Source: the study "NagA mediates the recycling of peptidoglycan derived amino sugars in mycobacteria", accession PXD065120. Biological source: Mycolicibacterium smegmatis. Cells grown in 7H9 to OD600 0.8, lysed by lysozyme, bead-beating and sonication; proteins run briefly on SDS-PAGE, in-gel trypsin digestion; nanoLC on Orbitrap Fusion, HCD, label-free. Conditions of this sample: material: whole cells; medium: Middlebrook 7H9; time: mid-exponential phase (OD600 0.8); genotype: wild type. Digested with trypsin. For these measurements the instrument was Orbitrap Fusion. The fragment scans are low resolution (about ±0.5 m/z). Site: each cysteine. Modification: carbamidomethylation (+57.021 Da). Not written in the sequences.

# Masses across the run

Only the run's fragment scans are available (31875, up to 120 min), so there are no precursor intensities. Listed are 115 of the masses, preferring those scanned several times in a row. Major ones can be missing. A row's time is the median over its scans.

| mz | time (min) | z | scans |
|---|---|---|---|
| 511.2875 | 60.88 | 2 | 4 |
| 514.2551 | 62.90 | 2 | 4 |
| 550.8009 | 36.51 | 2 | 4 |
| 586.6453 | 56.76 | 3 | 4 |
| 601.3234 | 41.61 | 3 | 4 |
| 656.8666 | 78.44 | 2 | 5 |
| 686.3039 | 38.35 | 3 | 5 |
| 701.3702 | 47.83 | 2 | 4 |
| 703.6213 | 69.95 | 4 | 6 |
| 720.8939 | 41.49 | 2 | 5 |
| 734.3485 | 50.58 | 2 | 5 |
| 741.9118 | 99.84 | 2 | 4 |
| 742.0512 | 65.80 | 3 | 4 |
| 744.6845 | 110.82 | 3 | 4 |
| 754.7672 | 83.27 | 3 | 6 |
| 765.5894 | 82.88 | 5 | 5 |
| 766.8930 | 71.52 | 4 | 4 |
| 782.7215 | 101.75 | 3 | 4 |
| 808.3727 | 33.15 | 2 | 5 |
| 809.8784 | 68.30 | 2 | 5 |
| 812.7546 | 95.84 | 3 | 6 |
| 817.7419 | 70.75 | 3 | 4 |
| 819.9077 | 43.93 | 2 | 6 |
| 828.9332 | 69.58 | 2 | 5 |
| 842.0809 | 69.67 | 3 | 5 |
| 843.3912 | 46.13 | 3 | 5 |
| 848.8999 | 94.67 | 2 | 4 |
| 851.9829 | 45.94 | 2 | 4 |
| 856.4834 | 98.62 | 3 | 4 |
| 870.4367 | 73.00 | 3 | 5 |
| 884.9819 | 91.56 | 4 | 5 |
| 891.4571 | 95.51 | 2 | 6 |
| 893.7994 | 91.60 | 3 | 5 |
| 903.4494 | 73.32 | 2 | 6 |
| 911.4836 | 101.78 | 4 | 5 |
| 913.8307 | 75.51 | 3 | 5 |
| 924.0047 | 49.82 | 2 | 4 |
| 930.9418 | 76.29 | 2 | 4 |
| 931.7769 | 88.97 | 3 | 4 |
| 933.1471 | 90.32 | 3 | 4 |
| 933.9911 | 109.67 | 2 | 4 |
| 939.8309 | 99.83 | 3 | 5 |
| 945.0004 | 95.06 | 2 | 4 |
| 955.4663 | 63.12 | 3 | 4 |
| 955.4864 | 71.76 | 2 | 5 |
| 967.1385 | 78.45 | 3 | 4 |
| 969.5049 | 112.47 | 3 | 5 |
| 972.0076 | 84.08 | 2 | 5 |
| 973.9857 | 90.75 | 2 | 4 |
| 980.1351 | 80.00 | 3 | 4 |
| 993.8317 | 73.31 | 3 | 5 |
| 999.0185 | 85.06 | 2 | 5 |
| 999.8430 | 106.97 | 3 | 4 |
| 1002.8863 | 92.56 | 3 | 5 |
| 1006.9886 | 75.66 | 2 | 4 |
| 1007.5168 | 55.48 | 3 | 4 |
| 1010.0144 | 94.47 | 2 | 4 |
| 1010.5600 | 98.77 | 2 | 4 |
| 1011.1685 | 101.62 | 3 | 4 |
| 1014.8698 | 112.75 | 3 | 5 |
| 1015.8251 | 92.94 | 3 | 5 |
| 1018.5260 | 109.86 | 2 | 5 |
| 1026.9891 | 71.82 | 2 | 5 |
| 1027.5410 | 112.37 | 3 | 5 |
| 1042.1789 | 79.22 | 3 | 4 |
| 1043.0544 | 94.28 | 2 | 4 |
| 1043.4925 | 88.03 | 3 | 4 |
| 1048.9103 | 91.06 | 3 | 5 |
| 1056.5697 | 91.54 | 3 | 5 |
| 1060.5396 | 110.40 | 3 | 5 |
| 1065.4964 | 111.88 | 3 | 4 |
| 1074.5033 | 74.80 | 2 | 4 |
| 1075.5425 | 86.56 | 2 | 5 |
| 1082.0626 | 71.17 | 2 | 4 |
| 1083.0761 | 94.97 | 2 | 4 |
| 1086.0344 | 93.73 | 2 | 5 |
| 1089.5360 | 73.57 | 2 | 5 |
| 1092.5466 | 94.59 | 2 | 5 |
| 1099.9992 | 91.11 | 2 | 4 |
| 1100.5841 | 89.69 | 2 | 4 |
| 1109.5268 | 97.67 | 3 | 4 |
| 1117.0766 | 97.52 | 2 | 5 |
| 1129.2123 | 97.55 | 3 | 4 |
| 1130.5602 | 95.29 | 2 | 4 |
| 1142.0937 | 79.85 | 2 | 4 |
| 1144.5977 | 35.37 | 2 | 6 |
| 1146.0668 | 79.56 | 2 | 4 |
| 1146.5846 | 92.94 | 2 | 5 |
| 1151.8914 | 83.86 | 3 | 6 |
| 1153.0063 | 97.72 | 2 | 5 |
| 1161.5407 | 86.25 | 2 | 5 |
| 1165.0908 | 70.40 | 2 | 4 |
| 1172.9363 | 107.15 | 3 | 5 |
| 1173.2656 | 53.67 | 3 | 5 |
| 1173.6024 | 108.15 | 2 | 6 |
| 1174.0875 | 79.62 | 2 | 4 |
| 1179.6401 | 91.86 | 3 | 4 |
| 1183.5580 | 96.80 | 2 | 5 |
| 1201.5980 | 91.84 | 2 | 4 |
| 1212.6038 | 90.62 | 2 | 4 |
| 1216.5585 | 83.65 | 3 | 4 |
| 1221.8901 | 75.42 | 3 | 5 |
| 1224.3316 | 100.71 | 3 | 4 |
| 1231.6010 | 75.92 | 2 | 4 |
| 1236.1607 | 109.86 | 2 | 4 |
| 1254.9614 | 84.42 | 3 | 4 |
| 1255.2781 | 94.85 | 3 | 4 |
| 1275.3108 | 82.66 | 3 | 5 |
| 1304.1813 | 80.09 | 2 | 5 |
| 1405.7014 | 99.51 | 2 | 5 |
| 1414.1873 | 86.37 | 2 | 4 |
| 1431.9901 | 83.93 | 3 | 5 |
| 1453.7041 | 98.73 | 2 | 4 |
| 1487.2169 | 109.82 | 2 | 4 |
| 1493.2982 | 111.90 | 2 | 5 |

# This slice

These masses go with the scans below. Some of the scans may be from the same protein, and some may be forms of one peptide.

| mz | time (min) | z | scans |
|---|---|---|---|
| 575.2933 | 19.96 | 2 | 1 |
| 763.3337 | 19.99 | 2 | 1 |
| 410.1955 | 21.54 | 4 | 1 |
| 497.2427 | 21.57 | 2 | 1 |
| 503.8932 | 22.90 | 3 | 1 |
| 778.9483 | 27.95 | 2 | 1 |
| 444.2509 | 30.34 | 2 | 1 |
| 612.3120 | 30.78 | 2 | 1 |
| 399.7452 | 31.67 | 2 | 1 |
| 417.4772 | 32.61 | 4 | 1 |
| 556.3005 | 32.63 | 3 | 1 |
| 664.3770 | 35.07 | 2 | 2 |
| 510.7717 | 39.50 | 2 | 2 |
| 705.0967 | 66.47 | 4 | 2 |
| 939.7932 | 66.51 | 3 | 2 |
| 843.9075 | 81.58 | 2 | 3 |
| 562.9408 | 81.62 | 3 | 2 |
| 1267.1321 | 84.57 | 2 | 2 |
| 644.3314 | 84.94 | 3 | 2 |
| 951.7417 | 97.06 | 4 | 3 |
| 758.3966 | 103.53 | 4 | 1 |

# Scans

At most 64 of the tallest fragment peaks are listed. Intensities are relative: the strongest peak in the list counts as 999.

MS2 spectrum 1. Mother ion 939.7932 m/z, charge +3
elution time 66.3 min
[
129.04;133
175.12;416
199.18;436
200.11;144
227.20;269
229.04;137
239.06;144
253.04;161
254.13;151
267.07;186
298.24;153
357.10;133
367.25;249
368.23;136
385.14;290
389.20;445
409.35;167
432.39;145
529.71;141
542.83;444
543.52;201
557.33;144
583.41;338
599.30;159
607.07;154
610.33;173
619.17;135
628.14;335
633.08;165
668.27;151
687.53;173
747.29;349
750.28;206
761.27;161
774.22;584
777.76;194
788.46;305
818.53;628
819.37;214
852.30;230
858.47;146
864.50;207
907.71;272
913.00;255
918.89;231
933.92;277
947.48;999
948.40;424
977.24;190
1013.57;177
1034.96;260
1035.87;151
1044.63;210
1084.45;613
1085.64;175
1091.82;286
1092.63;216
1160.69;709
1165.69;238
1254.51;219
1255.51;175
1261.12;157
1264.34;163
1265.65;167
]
Fragment matches: y1 +R (175.12) | y3 +VD (389.20) | y7 (747.29) | y8 +A (818.53) | y9 +E (947.48) | y10 +H (1084.45) | y10++ (542.83) | y11++ +L (599.30) | y12 +G (1254.51) | y12++ (628.14) | y15++ +AVE (777.76) | y19++ (977.24) | y20++ +D (1034.96) | y22++ +HD (1160.69) | y22+++ (774.22) | b2 +LL (227.20) | b3 +A (298.24) | b4 +S (385.14) | b7 +LHD (750.28) | b11 (1165.69) | b11++ (583.41) | b12++ +V (633.08) | b13++ +A (668.27) | y5-H2O (557.33) | b4-H2O (367.25) | a2 (199.18) | b17-H2O++ or y25-H2O+++ (858.47) | p-H2O+++ (933.92) | y8 M+1 (819.37) | y9 M+1 (948.40) | y10 M+1 (1085.64) | y12 M+1 (1255.51)
Top candidate: LLASLHDDEGNVAVEGLHEATAADVDR
Confidence in the match: secure, 99%
From: Peptidase M20 (MSMEI_4635, I7GE21)

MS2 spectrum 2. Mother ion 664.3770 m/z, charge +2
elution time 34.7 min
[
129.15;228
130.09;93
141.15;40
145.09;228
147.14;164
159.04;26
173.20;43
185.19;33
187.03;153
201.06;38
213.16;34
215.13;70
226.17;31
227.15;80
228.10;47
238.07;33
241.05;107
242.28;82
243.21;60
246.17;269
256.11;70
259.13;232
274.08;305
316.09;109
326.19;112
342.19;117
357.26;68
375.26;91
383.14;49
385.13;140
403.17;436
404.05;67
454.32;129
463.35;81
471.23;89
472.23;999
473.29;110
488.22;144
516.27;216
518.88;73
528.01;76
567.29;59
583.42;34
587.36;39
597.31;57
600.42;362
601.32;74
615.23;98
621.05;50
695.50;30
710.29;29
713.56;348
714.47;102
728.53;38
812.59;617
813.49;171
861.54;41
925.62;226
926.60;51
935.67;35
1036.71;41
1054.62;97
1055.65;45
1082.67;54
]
Fragment matches: y1 +K (147.14) | y3 +EV (375.26) | y4 +P (472.23) | y5 +K (600.42) | y6 +L (713.56) | y7 +V (812.59) | y8 +I (925.62) | y8++ (463.35) | y9 +E (1054.62) | y9++ (528.01) | y11++ +GE (621.05) | b2 +SG (145.09) | b3 +E (274.08) | b4 +E (403.17) | b5 +I (516.27) | b6 +V (615.23) | b7 +L (728.53) | b10 +KPE (1082.67) | y1-H2O (129.15) | y6-H2O (695.50) | y9-H2O (1036.71) | b3-H2O (256.11) | b4-H2O (385.13) | b6-H2O (597.31) | b9-H2O (935.67) | a5 (488.22) | a6 (587.36) | y2 or a3 (246.17) | y4-H2O or y8-H2O++ (454.32) | b4 M+1 (404.05) | y4 M+1 (473.29) | y5 M+1 (601.32) | y6 M+1 (714.47) | y7 M+1 (813.49) | y8 M+1 (926.60) | y9 M+1 (1055.65)
Top candidate: SGEEIVLKPEVK
Confidence in the match: secure, 99%
From: Isocitrate dehydrogenase [NADP] (MSMEG_1654, A0QSZ3)

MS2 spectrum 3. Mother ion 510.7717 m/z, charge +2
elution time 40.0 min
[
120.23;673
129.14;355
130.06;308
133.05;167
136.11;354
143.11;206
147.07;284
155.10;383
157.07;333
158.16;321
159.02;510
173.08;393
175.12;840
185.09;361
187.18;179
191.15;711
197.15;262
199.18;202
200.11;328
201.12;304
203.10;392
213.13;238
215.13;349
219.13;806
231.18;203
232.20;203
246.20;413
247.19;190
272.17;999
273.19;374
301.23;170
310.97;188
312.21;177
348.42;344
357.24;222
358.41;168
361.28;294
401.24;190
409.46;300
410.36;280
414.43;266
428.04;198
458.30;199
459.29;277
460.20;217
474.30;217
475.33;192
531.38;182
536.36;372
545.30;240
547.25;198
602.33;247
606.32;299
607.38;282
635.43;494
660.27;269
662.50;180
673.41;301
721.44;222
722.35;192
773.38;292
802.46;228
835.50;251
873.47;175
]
Fragment matches: y1 +K (147.07) | y2 +V (246.20) | y3 +D (361.28) | y4 +I (474.30) | y5 +G (531.38) | y6 +A (602.33) | y7 +A (673.41) | y8 +E (802.46) | y9 +A (873.47) | b2 +FA (219.13) | b3 +E (348.42) | b6 +AAG (547.25) | b7 +I (660.27) | y1-H2O (129.14) | b4-H2O (401.24) | a2 (191.15)
Top candidate: FAEAAGIDVK
Confidence in the match: secure, 99%
From: Isocitrate dehydrogenase [NADP] (MSMEG_1654, A0QSZ3)

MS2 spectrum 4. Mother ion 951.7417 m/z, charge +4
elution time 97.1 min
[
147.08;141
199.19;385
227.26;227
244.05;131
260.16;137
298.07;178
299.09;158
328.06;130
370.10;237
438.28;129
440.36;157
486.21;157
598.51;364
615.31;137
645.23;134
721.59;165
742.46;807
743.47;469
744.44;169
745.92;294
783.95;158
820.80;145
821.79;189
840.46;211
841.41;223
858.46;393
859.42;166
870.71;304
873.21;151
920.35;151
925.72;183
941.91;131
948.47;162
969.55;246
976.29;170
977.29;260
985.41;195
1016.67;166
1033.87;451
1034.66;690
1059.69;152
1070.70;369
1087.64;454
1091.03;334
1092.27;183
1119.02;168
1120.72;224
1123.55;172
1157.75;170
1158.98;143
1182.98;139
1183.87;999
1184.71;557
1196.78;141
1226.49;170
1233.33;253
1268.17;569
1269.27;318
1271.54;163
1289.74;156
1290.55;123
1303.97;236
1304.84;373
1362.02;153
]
Fragment matches: y1 +K (147.08) | y2 +I (260.16) | y7 (742.46) | y17++ (870.71) | y20++ +PDN (1033.87) | y24++ (1289.74) | b2 +IL (227.26) | b3 +A (298.07) | b11 (1226.49) | b20+++ (745.92) | b21++ +E (1182.98) | y8-NH3 (840.46) | a2 (199.19) | b17++ or y19-H2O++ (976.29) | y9 or y19++ (985.41) | y7 M+1 (743.47)
Top candidate: ILAEFGDHLTEEQRVPDNLGELGALTQDPSANIIK
Confidence in the match: probable, 90%
From: Isocitrate dehydrogenase [NADP] (MSMEG_1654, A0QSZ3)

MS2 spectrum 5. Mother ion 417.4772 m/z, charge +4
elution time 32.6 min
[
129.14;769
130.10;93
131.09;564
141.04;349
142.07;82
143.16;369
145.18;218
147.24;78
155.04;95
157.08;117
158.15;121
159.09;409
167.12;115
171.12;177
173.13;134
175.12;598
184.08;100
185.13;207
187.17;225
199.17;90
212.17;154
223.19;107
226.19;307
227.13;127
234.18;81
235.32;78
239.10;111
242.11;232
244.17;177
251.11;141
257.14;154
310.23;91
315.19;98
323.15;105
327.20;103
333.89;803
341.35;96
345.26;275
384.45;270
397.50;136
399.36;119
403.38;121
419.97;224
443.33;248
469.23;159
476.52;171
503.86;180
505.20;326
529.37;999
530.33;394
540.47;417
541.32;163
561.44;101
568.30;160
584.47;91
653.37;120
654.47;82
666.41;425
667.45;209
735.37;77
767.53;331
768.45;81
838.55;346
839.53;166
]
Fragment matches: y1 +R (175.12) | y3 +AV (345.26) | y5 +LA (529.37) | y6 +H (666.41) | y6++ (333.89) | y7 +T (767.53) | y7++ (384.45) | y8 +A (838.55) | y8++ (419.97) | y9++ +I (476.52) | y10++ +G (505.20) | y11++ +A (540.47) | b2 +GT (159.09) | y1-NH3 (158.15) | y2-NH3 (257.14) | b3-H2O (212.17) | a2 (131.09) | y3++ or b4++ (173.13) | b4-H2O or y3-H2O (327.20) | y5 M+1 (530.33) | y6 M+1 (667.45) | y7 M+1 (768.45) | y8 M+1 (839.53)
Top candidate: GTADDKAGIATHLAAVR
Confidence in the match: secure, 99%
From: Peptidase M20 (MSMEI_4635, I7GE21)

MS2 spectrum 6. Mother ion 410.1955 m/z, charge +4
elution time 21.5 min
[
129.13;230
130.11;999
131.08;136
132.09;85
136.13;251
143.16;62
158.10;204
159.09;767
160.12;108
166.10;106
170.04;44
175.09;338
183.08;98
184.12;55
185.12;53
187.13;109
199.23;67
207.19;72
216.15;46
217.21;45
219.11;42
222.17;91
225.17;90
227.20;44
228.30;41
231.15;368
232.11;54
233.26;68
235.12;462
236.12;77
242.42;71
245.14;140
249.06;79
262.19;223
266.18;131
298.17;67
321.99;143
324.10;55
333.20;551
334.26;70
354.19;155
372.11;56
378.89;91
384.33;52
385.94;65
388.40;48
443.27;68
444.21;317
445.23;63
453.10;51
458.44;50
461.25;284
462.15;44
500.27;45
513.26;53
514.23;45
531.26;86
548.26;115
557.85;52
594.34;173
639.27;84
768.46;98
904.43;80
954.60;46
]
Fragment matches: y1 +R (175.09) | y2 +S (262.19) | y3 +A (333.20) | y4 +Q (461.25) | y4++ (231.15) | y5 +S (548.26) | b2 +KH (266.18) | b4 +PH (500.27) | b7++ +SMG (388.40) | b8 +E (904.43) | y1-NH3 (158.10) | y2-NH3 (245.14) | y4-H2O (443.27) | y5-NH3 (531.26) | imm(W) (159.09) | y4 M+1 (462.15)
Top candidate: KHPHSMGEWSQASR
Confidence in the match: secure, 99%
From: Isocitrate dehydrogenase [NADP] (MSMEG_1654, A0QSZ3)

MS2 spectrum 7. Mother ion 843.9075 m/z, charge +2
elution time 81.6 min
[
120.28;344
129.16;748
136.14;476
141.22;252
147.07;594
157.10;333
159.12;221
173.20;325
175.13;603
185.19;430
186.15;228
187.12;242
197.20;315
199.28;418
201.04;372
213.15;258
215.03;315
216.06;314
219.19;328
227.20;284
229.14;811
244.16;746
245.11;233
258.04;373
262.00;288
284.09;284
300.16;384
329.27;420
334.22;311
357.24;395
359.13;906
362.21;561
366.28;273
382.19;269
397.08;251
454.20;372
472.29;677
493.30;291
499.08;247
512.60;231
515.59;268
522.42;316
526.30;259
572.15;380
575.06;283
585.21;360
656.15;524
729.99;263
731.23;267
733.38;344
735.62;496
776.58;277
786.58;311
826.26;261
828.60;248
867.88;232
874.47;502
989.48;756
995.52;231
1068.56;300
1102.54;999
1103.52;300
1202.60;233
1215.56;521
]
Fragment matches: y1 +K (147.07) | y3 +SK (362.21) | y4 +M (493.30) | y7 +SMY (874.47) | y8 +D (989.48) | y9 +I (1102.54) | y10 +I (1215.56) | y13++ +AGD (729.99) | b2 +LD (229.14) | b3 +A (300.16) | b4 +G (357.24) | b5 +D (472.29) | b6 +I (585.21) | b5-H2O (454.20) | a2 (201.04) | imm(Y) (136.14) | y9 M+1 (1103.52)
Top candidate: LDAGDIIDSMYMSKK
Confidence in the match: secure, 99%
From: Isocitrate dehydrogenase [NADP] (MSMEG_1654, A0QSZ3)

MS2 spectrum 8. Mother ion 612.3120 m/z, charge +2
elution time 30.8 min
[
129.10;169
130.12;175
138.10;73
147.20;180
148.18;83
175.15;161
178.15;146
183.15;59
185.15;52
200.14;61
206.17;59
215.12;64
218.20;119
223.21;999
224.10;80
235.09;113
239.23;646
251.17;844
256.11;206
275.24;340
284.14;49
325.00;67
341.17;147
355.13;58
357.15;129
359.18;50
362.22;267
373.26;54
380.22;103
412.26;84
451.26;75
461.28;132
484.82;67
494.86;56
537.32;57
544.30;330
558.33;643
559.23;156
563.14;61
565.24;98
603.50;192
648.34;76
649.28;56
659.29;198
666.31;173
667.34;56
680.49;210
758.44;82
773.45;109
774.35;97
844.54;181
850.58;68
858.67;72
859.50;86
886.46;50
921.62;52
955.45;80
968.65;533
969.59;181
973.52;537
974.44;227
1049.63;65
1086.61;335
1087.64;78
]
Fragment matches: y1 +K (147.20) | y2 +A (218.20) | y3 +G (275.24) | y4 +W (461.28) | y5 +P (558.33) | y6 +T (659.29) | y7 +N (773.45) | y8 +A (844.54) | y9 +E (973.52) | y10 +L (1086.61) | b2 +HL (251.17) | b3 +E (380.22) | b4 +A (451.26) | b5 +N (565.24) | b6 +T (666.31) | y1-H2O (129.10) | y1-NH3 (130.12) | y2-H2O (200.14) | y9-H2O (955.45) | b3-H2O (362.22) | b6-H2O (648.34) | a2 (223.21) | a5 (537.32) | a10 (1049.63) | p-H2O++ (603.50) | y5 M+1 (559.23) | b6 M+1 (667.34) | y9 M+1 (974.44) | y10 M+1 (1087.64)
Top candidate: HLEANTPWGAK
Confidence in the match: secure, 99%
From: Peptidase M20 (MSMEI_4635, I7GE21)

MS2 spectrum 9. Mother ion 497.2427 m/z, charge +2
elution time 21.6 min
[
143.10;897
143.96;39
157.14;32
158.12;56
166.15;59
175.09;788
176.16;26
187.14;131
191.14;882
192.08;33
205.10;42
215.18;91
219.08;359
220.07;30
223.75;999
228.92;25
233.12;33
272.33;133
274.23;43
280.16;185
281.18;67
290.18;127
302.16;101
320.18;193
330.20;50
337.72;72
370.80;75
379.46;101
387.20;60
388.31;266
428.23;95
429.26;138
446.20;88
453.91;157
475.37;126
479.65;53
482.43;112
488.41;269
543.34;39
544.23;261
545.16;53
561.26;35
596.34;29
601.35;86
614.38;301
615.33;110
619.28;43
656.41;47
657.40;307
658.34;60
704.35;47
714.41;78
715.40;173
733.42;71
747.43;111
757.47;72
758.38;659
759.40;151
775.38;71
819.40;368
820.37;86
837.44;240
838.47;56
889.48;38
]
Fragment matches: y1 +R (175.09) | y2 +D (290.18) | y3 +R (446.20) | y4 +D (561.26) | y5++ +L (337.72) | y6 +T (775.38) | y6++ (388.31) | y7++ +M (453.91) | b2 +SM (219.08) | b3 +T (320.18) | b6 +LDR (704.35) | b7 +D (819.40) | y1-H2O (157.14) | y1-NH3 (158.12) | y3-H2O (428.23) | y3-NH3 (429.26) | y4-H2O (543.34) | y4-NH3 (544.23) | y5-H2O (656.41) | y5-NH3 (657.40) | y6-H2O (757.47) | y6-NH3 (758.38) | y7-NH3 (889.48) | b3-H2O (302.16) | a2 (191.14) | p-H2O++ (488.41) | y4-NH3 M+1 (545.16) | y5-NH3 M+1 (658.34) | y6-NH3 M+1 (759.40) | b7 M+1 (820.37)
Top candidate: SMTLDRDR
Confidence in the match: secure, 99%
From: Isocitrate dehydrogenase [NADP] (MSMEG_1654, A0QSZ3)

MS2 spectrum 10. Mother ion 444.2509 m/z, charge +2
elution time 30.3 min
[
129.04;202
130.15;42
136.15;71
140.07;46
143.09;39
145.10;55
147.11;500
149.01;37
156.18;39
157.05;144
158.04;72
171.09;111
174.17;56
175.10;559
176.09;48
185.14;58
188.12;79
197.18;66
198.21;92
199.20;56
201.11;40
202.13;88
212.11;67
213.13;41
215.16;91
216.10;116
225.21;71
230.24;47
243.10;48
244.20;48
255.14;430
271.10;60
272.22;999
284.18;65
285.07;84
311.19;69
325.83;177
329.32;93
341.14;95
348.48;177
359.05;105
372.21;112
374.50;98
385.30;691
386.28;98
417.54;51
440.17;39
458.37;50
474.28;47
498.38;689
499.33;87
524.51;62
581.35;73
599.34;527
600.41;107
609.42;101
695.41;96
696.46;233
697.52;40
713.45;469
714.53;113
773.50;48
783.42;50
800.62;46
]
Fragment matches: y2 +PR (272.22) | y3 +I (385.30) | y4 +L (498.38) | y5 +T (599.34) | y6 +N (713.45) | y7 +S (800.62) | y2-NH3 (255.14) | y5-H2O (581.35) | y7-NH3 (783.42) | b2-H2O (157.05) | b3-H2O (271.10) | b4-H2O (372.21) | a2 (147.11) | y1 or b2 (175.10) | b7-H2O or y6-H2O (695.41) | y6-NH3 or b7-NH3 (696.46) | y3 M+1 (386.28) | y4 M+1 (499.33) | y5 M+1 (600.41) | y6 M+1 (714.53)
Top candidate: SSNTLIPR
Confidence in the match: secure, 99%
From: Peptidase M20 (MSMEI_4635, I7GE21)

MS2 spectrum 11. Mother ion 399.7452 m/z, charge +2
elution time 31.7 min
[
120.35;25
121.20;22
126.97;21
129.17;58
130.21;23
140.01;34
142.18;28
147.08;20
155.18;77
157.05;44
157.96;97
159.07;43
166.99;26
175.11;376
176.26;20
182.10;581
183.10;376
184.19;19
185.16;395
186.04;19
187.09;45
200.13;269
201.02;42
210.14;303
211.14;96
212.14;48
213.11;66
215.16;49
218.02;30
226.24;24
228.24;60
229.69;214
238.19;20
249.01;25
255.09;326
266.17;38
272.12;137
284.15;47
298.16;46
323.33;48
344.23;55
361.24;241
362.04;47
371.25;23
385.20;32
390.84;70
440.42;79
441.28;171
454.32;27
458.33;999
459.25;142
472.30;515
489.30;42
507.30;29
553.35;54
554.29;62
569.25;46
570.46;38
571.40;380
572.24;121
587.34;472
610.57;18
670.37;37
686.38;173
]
Fragment matches: y1 +R (175.11) | y3 +SV (361.24) | y4 +P (458.33) | y4++ (229.69) | y5 +L (571.40) | y6 +V (670.37) | b2 +QV (228.24) | y3-NH3 (344.23) | y4-NH3 (441.28) | y5-H2O (553.35) | b2-H2O (210.14) | b3-H2O (323.33) | b5-H2O (507.30) | a2 (200.13) | y4 M+1 (459.25) | y5 M+1 (572.24)
Top candidate: QVLPSVR
Confidence in the match: secure, 99%
From: Peptidase M20 (MSMEI_4635, I7GE21)

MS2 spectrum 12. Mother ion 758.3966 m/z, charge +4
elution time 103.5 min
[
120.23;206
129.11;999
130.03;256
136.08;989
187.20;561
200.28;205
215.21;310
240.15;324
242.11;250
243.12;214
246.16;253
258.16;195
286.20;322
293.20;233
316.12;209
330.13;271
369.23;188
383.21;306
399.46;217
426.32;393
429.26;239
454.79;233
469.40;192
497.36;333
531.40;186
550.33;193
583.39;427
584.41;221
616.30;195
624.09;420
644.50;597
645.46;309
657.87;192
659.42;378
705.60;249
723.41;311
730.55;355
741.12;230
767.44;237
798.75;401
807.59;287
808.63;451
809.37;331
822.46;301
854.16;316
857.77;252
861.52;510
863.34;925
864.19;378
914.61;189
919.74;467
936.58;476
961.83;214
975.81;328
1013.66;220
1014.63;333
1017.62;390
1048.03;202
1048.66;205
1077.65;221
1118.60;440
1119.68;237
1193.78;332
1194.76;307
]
Fragment matches: y2 +VK (246.16) | y3 +H (383.21) | y5 +SL (583.39) | y6 +F (730.55) | y7 +M (861.52) | y9 +GV (1017.62) | y10 +T (1118.60) | y11++ +K (624.09) | y12++ +Y (705.60) | y13++ +A (741.12) | y14++ +D (798.75) | y16++ +IE (919.74) | y18++ +EQ (1048.03) | b2 +KA (200.28) | b4 +LI (426.32) | b5 +A (497.36) | b6 +F (644.50) | b7 +Y (807.59) | b8 +E (936.58) | y1-H2O (129.11) | imm(F) (120.23) | imm(Y) (136.08) | b6 M+1 (645.46) | y10 M+1 (1119.68)
Top candidate: KALIAFYEEQIEDAYKTGVMFSLHVK
Confidence in the match: secure, 99%
From: Isocitrate dehydrogenase [NADP] (MSMEG_1654, A0QSZ3)

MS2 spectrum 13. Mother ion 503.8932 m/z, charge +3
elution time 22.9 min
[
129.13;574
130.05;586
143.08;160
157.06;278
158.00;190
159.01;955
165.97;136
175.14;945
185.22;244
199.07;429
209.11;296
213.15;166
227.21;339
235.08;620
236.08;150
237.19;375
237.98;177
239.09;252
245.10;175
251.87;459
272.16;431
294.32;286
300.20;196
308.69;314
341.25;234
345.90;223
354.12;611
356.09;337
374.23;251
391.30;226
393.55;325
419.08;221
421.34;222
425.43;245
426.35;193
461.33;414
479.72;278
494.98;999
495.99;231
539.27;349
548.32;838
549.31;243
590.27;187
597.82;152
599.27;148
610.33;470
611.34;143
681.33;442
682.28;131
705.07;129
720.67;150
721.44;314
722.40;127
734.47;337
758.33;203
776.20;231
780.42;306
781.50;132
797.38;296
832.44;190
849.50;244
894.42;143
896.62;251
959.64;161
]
Against scan 6, this peptide measures about 128.10 Da lighter. Shared peaks include scan 6's y1, y4 and y5. Moved by the same mass: that scan's b8 to 776.20 (b7 here).
Fragment matches: y1 +R (175.14) | y4 +QAS (461.33) | y5 +S (548.32) | y6 +W (734.47) | b2 +HP (235.08) | b5 +HSM (590.27) | b7 +GE (776.20) | b10+++ +WSQ (393.55) | y1-H2O (157.06) | y2-NH3 (245.10) | b7-H2O (758.33) | imm(W) (159.01) | y5 M+1 (549.31)
Top candidate: HPHSMGEWSQASR
Confidence in the match: secure, 99%
From: Isocitrate dehydrogenase [NADP] (MSMEG_1654, A0QSZ3)

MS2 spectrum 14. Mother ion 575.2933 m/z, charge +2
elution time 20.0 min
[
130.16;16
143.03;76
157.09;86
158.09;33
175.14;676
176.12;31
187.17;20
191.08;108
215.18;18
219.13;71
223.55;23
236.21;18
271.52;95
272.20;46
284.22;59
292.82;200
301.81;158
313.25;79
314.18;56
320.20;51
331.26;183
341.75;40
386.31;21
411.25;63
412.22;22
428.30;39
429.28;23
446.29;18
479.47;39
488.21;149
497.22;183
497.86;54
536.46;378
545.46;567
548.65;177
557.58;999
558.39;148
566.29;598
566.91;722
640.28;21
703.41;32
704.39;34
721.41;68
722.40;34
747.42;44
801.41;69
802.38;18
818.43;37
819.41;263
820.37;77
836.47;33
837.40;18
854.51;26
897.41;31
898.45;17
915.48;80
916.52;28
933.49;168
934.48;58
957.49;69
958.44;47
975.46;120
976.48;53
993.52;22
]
Against scan 9, the neutral mass is about 156.10 Da heavier. The peaks in common include scan 9's b2, b3, b6, b7 and y1. Shifted by that mass: scan 9's y2 to 446.29 (y3 here).
Fragment matches: y1 +R (175.14) | y2 +R (331.26) | y3 +D (446.29) | y4++ +R (301.81) | b2 +SM (219.13) | b3 +T (320.20) | b6 +LDR (704.39) | b7 +D (819.41) | b8 +R (975.46) | b8++ (488.21) | y1-H2O (157.09) | y2-H2O (313.25) | y3-H2O (428.30) | y4-H2O++ (292.82) | b7-H2O (801.41) | b8-H2O (957.49) | a2 (191.08) | p-H2O++ (566.29) | b7 M+1 (820.37) | b8 M+1 (976.48)
Top candidate: SMTLDRDRR
Confidence in the match: secure, 99%
From: Isocitrate dehydrogenase [NADP] (MSMEG_1654, A0QSZ3)

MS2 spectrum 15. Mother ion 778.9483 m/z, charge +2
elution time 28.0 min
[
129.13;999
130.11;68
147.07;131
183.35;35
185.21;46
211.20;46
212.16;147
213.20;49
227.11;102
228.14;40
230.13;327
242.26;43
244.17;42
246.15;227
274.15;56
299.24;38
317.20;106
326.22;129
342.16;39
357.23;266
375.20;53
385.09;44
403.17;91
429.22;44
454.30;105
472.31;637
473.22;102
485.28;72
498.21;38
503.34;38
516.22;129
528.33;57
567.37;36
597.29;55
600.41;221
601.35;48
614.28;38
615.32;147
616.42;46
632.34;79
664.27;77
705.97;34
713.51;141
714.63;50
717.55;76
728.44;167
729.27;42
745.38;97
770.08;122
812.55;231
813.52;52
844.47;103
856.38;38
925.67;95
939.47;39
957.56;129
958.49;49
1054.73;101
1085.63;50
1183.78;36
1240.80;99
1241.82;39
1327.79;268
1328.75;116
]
Against scan 2, this peptide measures about 229.14 Da heavier. Shared peaks include scan 2's y1, y3, y4, y5, y6, y7, y8 and y9. Moved by the same mass: scan 2's b3 to 503.34 (b5 here), b4 to 632.34 (b6 here), b5 to 745.38 (b7 here), b6 to 844.47 (b8 here), b7 to 957.56 (b9 here).
Fragment matches: y1 +K (147.07) | y2 +V (246.15) | y3 +E (375.20) | y4 +P (472.31) | y5 +K (600.41) | y6 +L (713.51) | y7 +V (812.55) | y8 +I (925.67) | y9 +E (1054.73) | y10 +E (1183.78) | y11 +G (1240.80) | y12 +S (1327.79) | b2 +TK (230.13) | b3 +S (317.20) | b5 +GE (503.34) | b6 +E (632.34) | b7 +I (745.38) | b8 +V (844.47) | b9 +L (957.56) | b10 +K (1085.63) | b13++ +PEV (705.97) | y1-H2O (129.13) | b2-H2O (212.16) | b3-H2O (299.24) | b5-H2O (485.28) | b6-H2O (614.28) | b6-NH3 (615.32) | b9-H2O (939.47) | b4-NH3 or y3-H2O (357.23) | y4-H2O or y8-H2O++ (454.30) | y13++ or b7-NH3 (728.44) | p-H2O++ (770.08) | y4 M+1 (473.22) | y5 M+1 (601.35) | b6-NH3 M+1 (616.42) | y6 M+1 (714.63) | y7 M+1 (813.52) | b9 M+1 (958.49) | y11 M+1 (1241.82) | y12 M+1 (1328.75)
Top candidate: TKSGEEIVLKPEVK
Confidence in the match: secure, 99%
From: Isocitrate dehydrogenase [NADP] (MSMEG_1654, A0QSZ3)

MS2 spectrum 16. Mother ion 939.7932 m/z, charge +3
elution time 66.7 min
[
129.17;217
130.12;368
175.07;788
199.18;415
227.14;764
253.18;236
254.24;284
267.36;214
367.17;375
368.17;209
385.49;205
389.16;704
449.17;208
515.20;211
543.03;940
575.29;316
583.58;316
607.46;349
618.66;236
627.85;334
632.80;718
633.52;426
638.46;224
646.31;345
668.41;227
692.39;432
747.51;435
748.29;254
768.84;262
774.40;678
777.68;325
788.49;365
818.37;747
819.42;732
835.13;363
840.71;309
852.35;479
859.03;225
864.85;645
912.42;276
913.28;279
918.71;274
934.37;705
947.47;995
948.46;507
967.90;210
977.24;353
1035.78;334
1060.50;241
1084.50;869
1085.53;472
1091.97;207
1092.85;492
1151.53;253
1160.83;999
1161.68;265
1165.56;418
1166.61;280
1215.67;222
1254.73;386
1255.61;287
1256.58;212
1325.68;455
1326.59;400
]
The same precursor as scan 1 and at about the same time. Recurring here: scan 1's y8, y9, y10, y12, y12++, y15++, y19++ and y22++.
Fragment matches: y1 +R (175.07) | y3 +VD (389.16) | y5 +AD (575.29) | y6 +A (646.31) | y7 +T (747.51) | y8 +A (818.37) | y9 +E (947.47) | y10 +H (1084.50) | y12 +GL (1254.73) | y12++ (627.85) | y13++ +E (692.39) | y15++ +AV (777.68) | y18++ +GNV (912.42) | y19++ +E (977.24) | y21++ +DD (1091.97) | y22++ +H (1160.83) | y24+++ +SL (840.71) | b2 +LL (227.14) | b11 (1165.56) | b12++ +V (632.80) | b13++ +A (668.41) | y19-H2O++ (967.90) | y22-H2O++ (1151.53) | a2 (199.18) | y15-NH3++ or y15-H2O++ (768.84) | y9 M+1 (948.46) | y10 M+1 (1085.53) | b11 M+1 (1166.61) | y12 M+1 (1255.61)
Top candidate: LLASLHDDEGNVAVEGLHEATAADVDR
Confidence in the match: secure, 99%
From: Peptidase M20 (MSMEI_4635, I7GE21)

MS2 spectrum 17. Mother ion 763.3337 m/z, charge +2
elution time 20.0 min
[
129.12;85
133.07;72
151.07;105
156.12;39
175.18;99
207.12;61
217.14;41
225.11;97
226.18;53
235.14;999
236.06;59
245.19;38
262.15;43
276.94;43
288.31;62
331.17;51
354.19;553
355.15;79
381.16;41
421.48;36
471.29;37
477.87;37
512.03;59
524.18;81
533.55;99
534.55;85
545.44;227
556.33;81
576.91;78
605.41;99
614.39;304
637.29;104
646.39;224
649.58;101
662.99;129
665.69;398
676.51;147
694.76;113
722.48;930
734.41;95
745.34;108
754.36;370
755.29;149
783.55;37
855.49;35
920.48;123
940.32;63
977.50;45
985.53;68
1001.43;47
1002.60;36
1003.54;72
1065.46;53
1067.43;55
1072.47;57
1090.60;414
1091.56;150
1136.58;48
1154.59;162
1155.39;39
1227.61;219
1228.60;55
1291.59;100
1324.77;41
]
Relative to scan 13, this peptide measures about 16.00 Da heavier. Shared peaks include that scan's b2, y1 and y6.
Fragment matches: y1 +R (175.18) | y2 +S (262.15) | y6 (734.41) | y8 +GE (920.48) | y9 +M(+15.99) (1067.43) | y10 +S (1154.59) | y11 +H (1291.59) | y11++ (646.39) | y12++ +P (694.76) | b2 +HP (235.14) | b9 (1065.46) | b12++ +QAS (676.51) | y2-NH3 (245.19) | y10-H2O (1136.58) | y11-H2O++ (637.29) | b2-H2O (217.14) | b3-H2O (354.19) | a2 (207.12) | p-H2O++ (754.36) | y10 M+1 (1155.39)
Top candidate: HPHSM(+15.99)GEWSQASR
Confidence in the match: secure, 99%
From: Isocitrate dehydrogenase [NADP] (MSMEG_1654, A0QSZ3)

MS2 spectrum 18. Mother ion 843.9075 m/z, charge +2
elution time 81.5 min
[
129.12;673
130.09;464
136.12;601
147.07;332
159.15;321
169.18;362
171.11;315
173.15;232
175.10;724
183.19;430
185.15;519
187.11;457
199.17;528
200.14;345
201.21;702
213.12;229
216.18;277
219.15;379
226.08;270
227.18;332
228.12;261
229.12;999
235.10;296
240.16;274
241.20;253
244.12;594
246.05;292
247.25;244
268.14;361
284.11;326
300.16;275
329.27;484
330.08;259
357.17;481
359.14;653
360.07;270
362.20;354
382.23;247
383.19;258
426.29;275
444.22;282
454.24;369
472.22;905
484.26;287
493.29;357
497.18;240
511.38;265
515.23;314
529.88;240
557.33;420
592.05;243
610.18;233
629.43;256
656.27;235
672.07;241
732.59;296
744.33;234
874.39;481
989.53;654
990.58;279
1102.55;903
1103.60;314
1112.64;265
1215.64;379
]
Same precursor as scan 7 and at about the same time. The peaks in common include that scan's b5, y1, y3, y4, y7, y8, y9 and y10.
Fragment matches: y1 +K (147.07) | y3 +SK (362.20) | y4 +M (493.29) | y5 +Y (656.27) | y7 +SM (874.39) | y8 +D (989.53) | y9 +I (1102.55) | y10 +I (1215.64) | b2 +LD (229.12) | b3 +A (300.16) | b4 +G (357.17) | b5 +D (472.22) | y1-H2O (129.12) | b5-H2O (454.24) | a2 (201.21) | a5 (444.22) | a6 (557.33) | imm(Y) (136.12) | y8 M+1 (990.58) | y9 M+1 (1103.60)
Top candidate: LDAGDIIDSMYMSKK
Confidence in the match: secure, 99%
From: Isocitrate dehydrogenase [NADP] (MSMEG_1654, A0QSZ3)

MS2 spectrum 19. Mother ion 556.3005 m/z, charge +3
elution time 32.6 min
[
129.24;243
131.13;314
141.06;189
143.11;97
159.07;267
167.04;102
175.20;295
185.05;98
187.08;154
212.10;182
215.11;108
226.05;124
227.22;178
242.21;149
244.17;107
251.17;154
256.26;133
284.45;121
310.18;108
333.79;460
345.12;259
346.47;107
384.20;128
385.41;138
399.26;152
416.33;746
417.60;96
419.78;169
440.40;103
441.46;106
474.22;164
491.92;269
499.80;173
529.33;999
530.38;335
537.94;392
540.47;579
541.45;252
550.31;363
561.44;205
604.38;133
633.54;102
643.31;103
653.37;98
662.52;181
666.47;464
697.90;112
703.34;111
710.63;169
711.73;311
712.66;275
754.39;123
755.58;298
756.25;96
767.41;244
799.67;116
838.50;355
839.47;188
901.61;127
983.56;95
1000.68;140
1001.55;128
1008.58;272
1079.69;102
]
The same neutral mass as scan 5, at another charge and at about the same time. Shared peaks include that scan's y5, y6, y6++, y7, y7++, y8, y8++ and y11++.
Fragment matches: y1 +R (175.20) | y4 +AAV (416.33) | y5 +L (529.33) | y6 +H (666.47) | y6++ (333.79) | y7 +T (767.41) | y7++ (384.20) | y8 +A (838.50) | y8++ (419.78) | y10 +GI (1008.58) | y11 +A (1079.69) | y11++ (540.47) | y12++ +K (604.38) | b2 +GT (159.07) | y4-NH3 (399.26) | b2-H2O (141.06) | b3-H2O (212.10) | a2 (131.13) | b4 or y3 (345.12) | p-H2O+++ (550.31) | y5 M+1 (530.38) | y8 M+1 (839.47)
Top candidate: GTADDKAGIATHLAAVR
Confidence in the match: secure, 99%
From: Peptidase M20 (MSMEI_4635, I7GE21)

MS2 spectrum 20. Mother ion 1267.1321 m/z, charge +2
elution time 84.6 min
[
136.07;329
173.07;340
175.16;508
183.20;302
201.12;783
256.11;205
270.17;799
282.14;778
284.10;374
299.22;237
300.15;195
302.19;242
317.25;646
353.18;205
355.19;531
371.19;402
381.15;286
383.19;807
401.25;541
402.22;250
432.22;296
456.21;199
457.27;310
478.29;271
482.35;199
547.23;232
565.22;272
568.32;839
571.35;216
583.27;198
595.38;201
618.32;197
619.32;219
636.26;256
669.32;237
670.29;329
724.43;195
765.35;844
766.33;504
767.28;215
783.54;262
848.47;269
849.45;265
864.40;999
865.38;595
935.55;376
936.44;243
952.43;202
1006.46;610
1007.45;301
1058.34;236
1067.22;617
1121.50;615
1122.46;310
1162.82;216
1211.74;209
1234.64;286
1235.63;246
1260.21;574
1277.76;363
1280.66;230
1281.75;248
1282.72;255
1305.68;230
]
Fragment matches: y1 +R (175.16) | y3 +AA (317.25) | y4 +D (432.22) | y5 +Y (595.38) | y8 +GPV (848.47) | y9 +S (935.55) | y10 +A (1006.46) | y11 +D (1121.50) | y12 +I (1234.64) | y13 +A (1305.68) | y21++ (1067.22) | b2 +VT (201.12) | b4 +VT (401.25) | b7 +PGD (670.29) | y3-H2O (299.22) | b2-H2O (183.20) | b3-H2O (282.14) | b4-H2O (383.19) | b8-H2O (765.35) | b13-H2O (1281.75) | b13-NH3 (1282.72) | a2 (173.07) | b8 or y15++ (783.54) | imm(Y) (136.07) | b8-H2O M+1 (766.33) | y9 M+1 (936.44) | y10 M+1 (1007.45) | y11 M+1 (1122.46) | y12 M+1 (1235.63)
Top candidate: VTVTPGDIGQPYAIDASGPVYDAAR
Confidence in the match: secure, 99%
From: Peptidase M20 (MSMEI_4635, I7GE21)

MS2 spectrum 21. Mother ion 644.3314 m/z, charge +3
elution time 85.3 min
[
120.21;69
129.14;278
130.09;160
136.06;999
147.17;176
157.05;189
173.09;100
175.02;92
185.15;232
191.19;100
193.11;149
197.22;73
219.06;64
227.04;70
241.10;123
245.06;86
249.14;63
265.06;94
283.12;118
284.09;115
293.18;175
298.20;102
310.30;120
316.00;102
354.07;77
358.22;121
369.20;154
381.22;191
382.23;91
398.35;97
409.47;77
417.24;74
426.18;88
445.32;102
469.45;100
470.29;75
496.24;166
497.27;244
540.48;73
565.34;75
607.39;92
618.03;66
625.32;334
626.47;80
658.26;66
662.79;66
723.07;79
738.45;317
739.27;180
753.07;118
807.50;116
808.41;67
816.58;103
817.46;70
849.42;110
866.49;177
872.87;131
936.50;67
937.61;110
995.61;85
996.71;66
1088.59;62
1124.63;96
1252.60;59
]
Against scan 12, this peptide measures about 1099.58 Da lighter. The peaks in common include that scan's b5, b7 and b8. Moved by the same mass, divided by the ion's charge: that scan's y13++ to 191.19 (y3++ here).
Fragment matches: y1 +K (147.17) | y2 +Y (310.30) | y3 +A (381.22) | y3++ (191.19) | y4 +D (496.24) | y5 +E (625.32) | y6 +I (738.45) | y7 +Q (866.49) | y8 +E (995.61) | y9 +E (1124.63) | b3++ +KAL (157.05) | b5 +IA (497.27) | b7 +FY (807.50) | b8 +E (936.50) | y1-H2O (129.14) | y2-NH3 (293.18) | y5-H2O (607.39) | y7-NH3 (849.42) | a4 (398.35) | imm(F) (120.21) | imm(Y) (136.06) | y6 M+1 (739.27) | b7 M+1 (808.41) | y8 M+1 (996.71)
Top candidate: KALIAFYEEQIEDAYK
Confidence in the match: secure, 99%
From: Isocitrate dehydrogenase [NADP] (MSMEG_1654, A0QSZ3)

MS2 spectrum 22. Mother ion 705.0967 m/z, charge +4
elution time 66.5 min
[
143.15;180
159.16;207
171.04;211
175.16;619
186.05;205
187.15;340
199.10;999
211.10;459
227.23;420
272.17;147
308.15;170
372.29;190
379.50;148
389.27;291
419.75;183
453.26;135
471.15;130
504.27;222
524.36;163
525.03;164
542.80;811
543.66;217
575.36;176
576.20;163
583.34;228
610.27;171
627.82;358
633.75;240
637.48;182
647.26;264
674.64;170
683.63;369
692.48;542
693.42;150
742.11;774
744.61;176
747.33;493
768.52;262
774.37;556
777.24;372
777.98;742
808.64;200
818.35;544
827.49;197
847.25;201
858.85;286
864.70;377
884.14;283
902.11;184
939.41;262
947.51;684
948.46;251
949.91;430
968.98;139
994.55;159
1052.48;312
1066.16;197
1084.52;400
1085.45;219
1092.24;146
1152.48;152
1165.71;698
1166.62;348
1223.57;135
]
Same neutral mass as scan 1, in a different charge state and at about the same time. The peaks in common include that scan's y3, y7, y8, y9, y10, y10++, y12++ and y22+++.
Fragment matches: y1 +R (175.16) | y3 +VD (389.27) | y4 +D (504.27) | y5 +A (575.36) | y7 +TA (747.33) | y8 +A (818.35) | y9 +E (947.51) | y10 +H (1084.52) | y10++ (542.80) | y12++ +GL (627.82) | y13++ +E (692.48) | y14++ +V (742.11) | y15++ +A (777.24) | y17++ +NV (884.14) | y21++ (1092.24) | y22+++ +H (774.37) | y25+++ +ASL (864.70) | b2 +LL (227.23) | b9 (994.55) | b11 +GN (1165.71) | b11++ (583.34) | y2-H2O (272.17) | y3-NH3 (372.29) | a2 (199.10) | y9 M+1 (948.46) | y10 M+1 (1085.45) | b11 M+1 (1166.62)
Top candidate: LLASLHDDEGNVAVEGLHEATAADVDR
Confidence in the match: secure, 99%
From: Peptidase M20 (MSMEI_4635, I7GE21)

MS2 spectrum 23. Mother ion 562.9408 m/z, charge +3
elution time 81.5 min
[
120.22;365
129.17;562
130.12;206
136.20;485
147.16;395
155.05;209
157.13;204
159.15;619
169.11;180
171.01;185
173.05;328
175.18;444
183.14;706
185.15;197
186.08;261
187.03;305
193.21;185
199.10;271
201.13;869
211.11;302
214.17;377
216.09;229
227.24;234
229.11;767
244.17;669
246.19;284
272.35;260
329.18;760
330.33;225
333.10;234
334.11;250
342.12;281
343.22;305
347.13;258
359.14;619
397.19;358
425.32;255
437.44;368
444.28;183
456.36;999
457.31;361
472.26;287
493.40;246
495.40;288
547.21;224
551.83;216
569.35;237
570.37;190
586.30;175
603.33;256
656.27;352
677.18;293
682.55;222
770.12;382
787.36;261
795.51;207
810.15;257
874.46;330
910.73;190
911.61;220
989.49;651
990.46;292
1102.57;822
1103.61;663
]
The same neutral mass as scan 7, at another charge and at about the same time. The peaks in common include that scan's b2, b5, y1, y4, y7, y8 and y9.
Fragment matches: y1 +K (147.16) | y4 +MSK (493.40) | y5 +Y (656.27) | y7 +SM (874.46) | y8 +D (989.49) | y8++ (495.40) | y9 +I (1102.57) | y9++ (551.83) | b2 +LD (229.11) | b5 +AGD (472.26) | y1-H2O (129.17) | b2-H2O (211.11) | a2 (201.13) | a5 or y11+++ (444.28) | y6 or y14++ (787.36) | imm(Y) (136.20) | y8 M+1 (990.46) | y9 M+1 (1103.61)
Top candidate: LDAGDIIDSMYMSKK
Confidence in the match: secure, 99%
From: Isocitrate dehydrogenase [NADP] (MSMEG_1654, A0QSZ3)

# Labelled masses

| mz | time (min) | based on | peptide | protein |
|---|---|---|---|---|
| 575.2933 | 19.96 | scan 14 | SMTLDRDRR | Isocitrate dehydrogenase [NADP] (A0QSZ3) |
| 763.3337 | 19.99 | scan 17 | HPHSM(+15.99)GEWSQASR | Isocitrate dehydrogenase [NADP] (A0QSZ3) |
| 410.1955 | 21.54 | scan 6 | KHPHSMGEWSQASR | Isocitrate dehydrogenase [NADP] (A0QSZ3) |
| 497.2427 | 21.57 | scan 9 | SMTLDRDR | Isocitrate dehydrogenase [NADP] (A0QSZ3) |
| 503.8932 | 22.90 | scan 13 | HPHSMGEWSQASR | Isocitrate dehydrogenase [NADP] (A0QSZ3) |
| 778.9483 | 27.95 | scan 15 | TKSGEEIVLKPEVK | Isocitrate dehydrogenase [NADP] (A0QSZ3) |
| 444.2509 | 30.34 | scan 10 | SSNTLIPR | Peptidase M20 (I7GE21) |
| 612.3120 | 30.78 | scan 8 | HLEANTPWGAK | Peptidase M20 (I7GE21) |
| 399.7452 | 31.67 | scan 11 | QVLPSVR | Peptidase M20 (I7GE21) |
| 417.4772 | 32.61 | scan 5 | GTADDKAGIATHLAAVR | Peptidase M20 (I7GE21) |
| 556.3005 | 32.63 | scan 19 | GTADDKAGIATHLAAVR | Peptidase M20 (I7GE21) |
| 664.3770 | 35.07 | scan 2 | SGEEIVLKPEVK | Isocitrate dehydrogenase [NADP] (A0QSZ3) |
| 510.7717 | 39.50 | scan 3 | FAEAAGIDVK | Isocitrate dehydrogenase [NADP] (A0QSZ3) |
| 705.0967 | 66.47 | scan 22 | LLASLHDDEGNVAVEGLHEATAADVDR | Peptidase M20 (I7GE21) |
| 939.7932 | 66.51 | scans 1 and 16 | LLASLHDDEGNVAVEGLHEATAADVDR | Peptidase M20 (I7GE21) |
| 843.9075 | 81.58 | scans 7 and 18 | LDAGDIIDSMYMSKK | Isocitrate dehydrogenase [NADP] (A0QSZ3) |
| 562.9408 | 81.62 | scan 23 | LDAGDIIDSMYMSKK | Isocitrate dehydrogenase [NADP] (A0QSZ3) |
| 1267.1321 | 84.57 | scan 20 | VTVTPGDIGQPYAIDASGPVYDAAR | Peptidase M20 (I7GE21) |
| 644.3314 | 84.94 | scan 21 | KALIAFYEEQIEDAYK | Isocitrate dehydrogenase [NADP] (A0QSZ3) |
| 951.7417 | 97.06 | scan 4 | ILAEFGDHLTEEQRVPDNLGELGALTQDPSANIIK | Isocitrate dehydrogenase [NADP] (A0QSZ3) |
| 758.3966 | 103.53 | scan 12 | KALIAFYEEQIEDAYKTGVMFSLHVK | Isocitrate dehydrogenase [NADP] (A0QSZ3) |

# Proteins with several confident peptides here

- Scans 1, 5, 8, 10, 11, 16, 19, 20 and 22: 6 peptides of Peptidase M20 (MSMEI_4635, I7GE21). These scans cover residues 10-16, 116-132, 228-254, 300-307 and 332-367 of its 442 residues.
- Scans 2, 3, 4, 6, 7, 9, 12, 13, 14, 15, 17, 18, 21 and 23: 11 peptides of Isocitrate dehydrogenase [NADP] (MSMEG_1654, A0QSZ3). These scans cover residues 31-40, 50-84, 159-172, 189-197 and 204-257 of its 743 residues.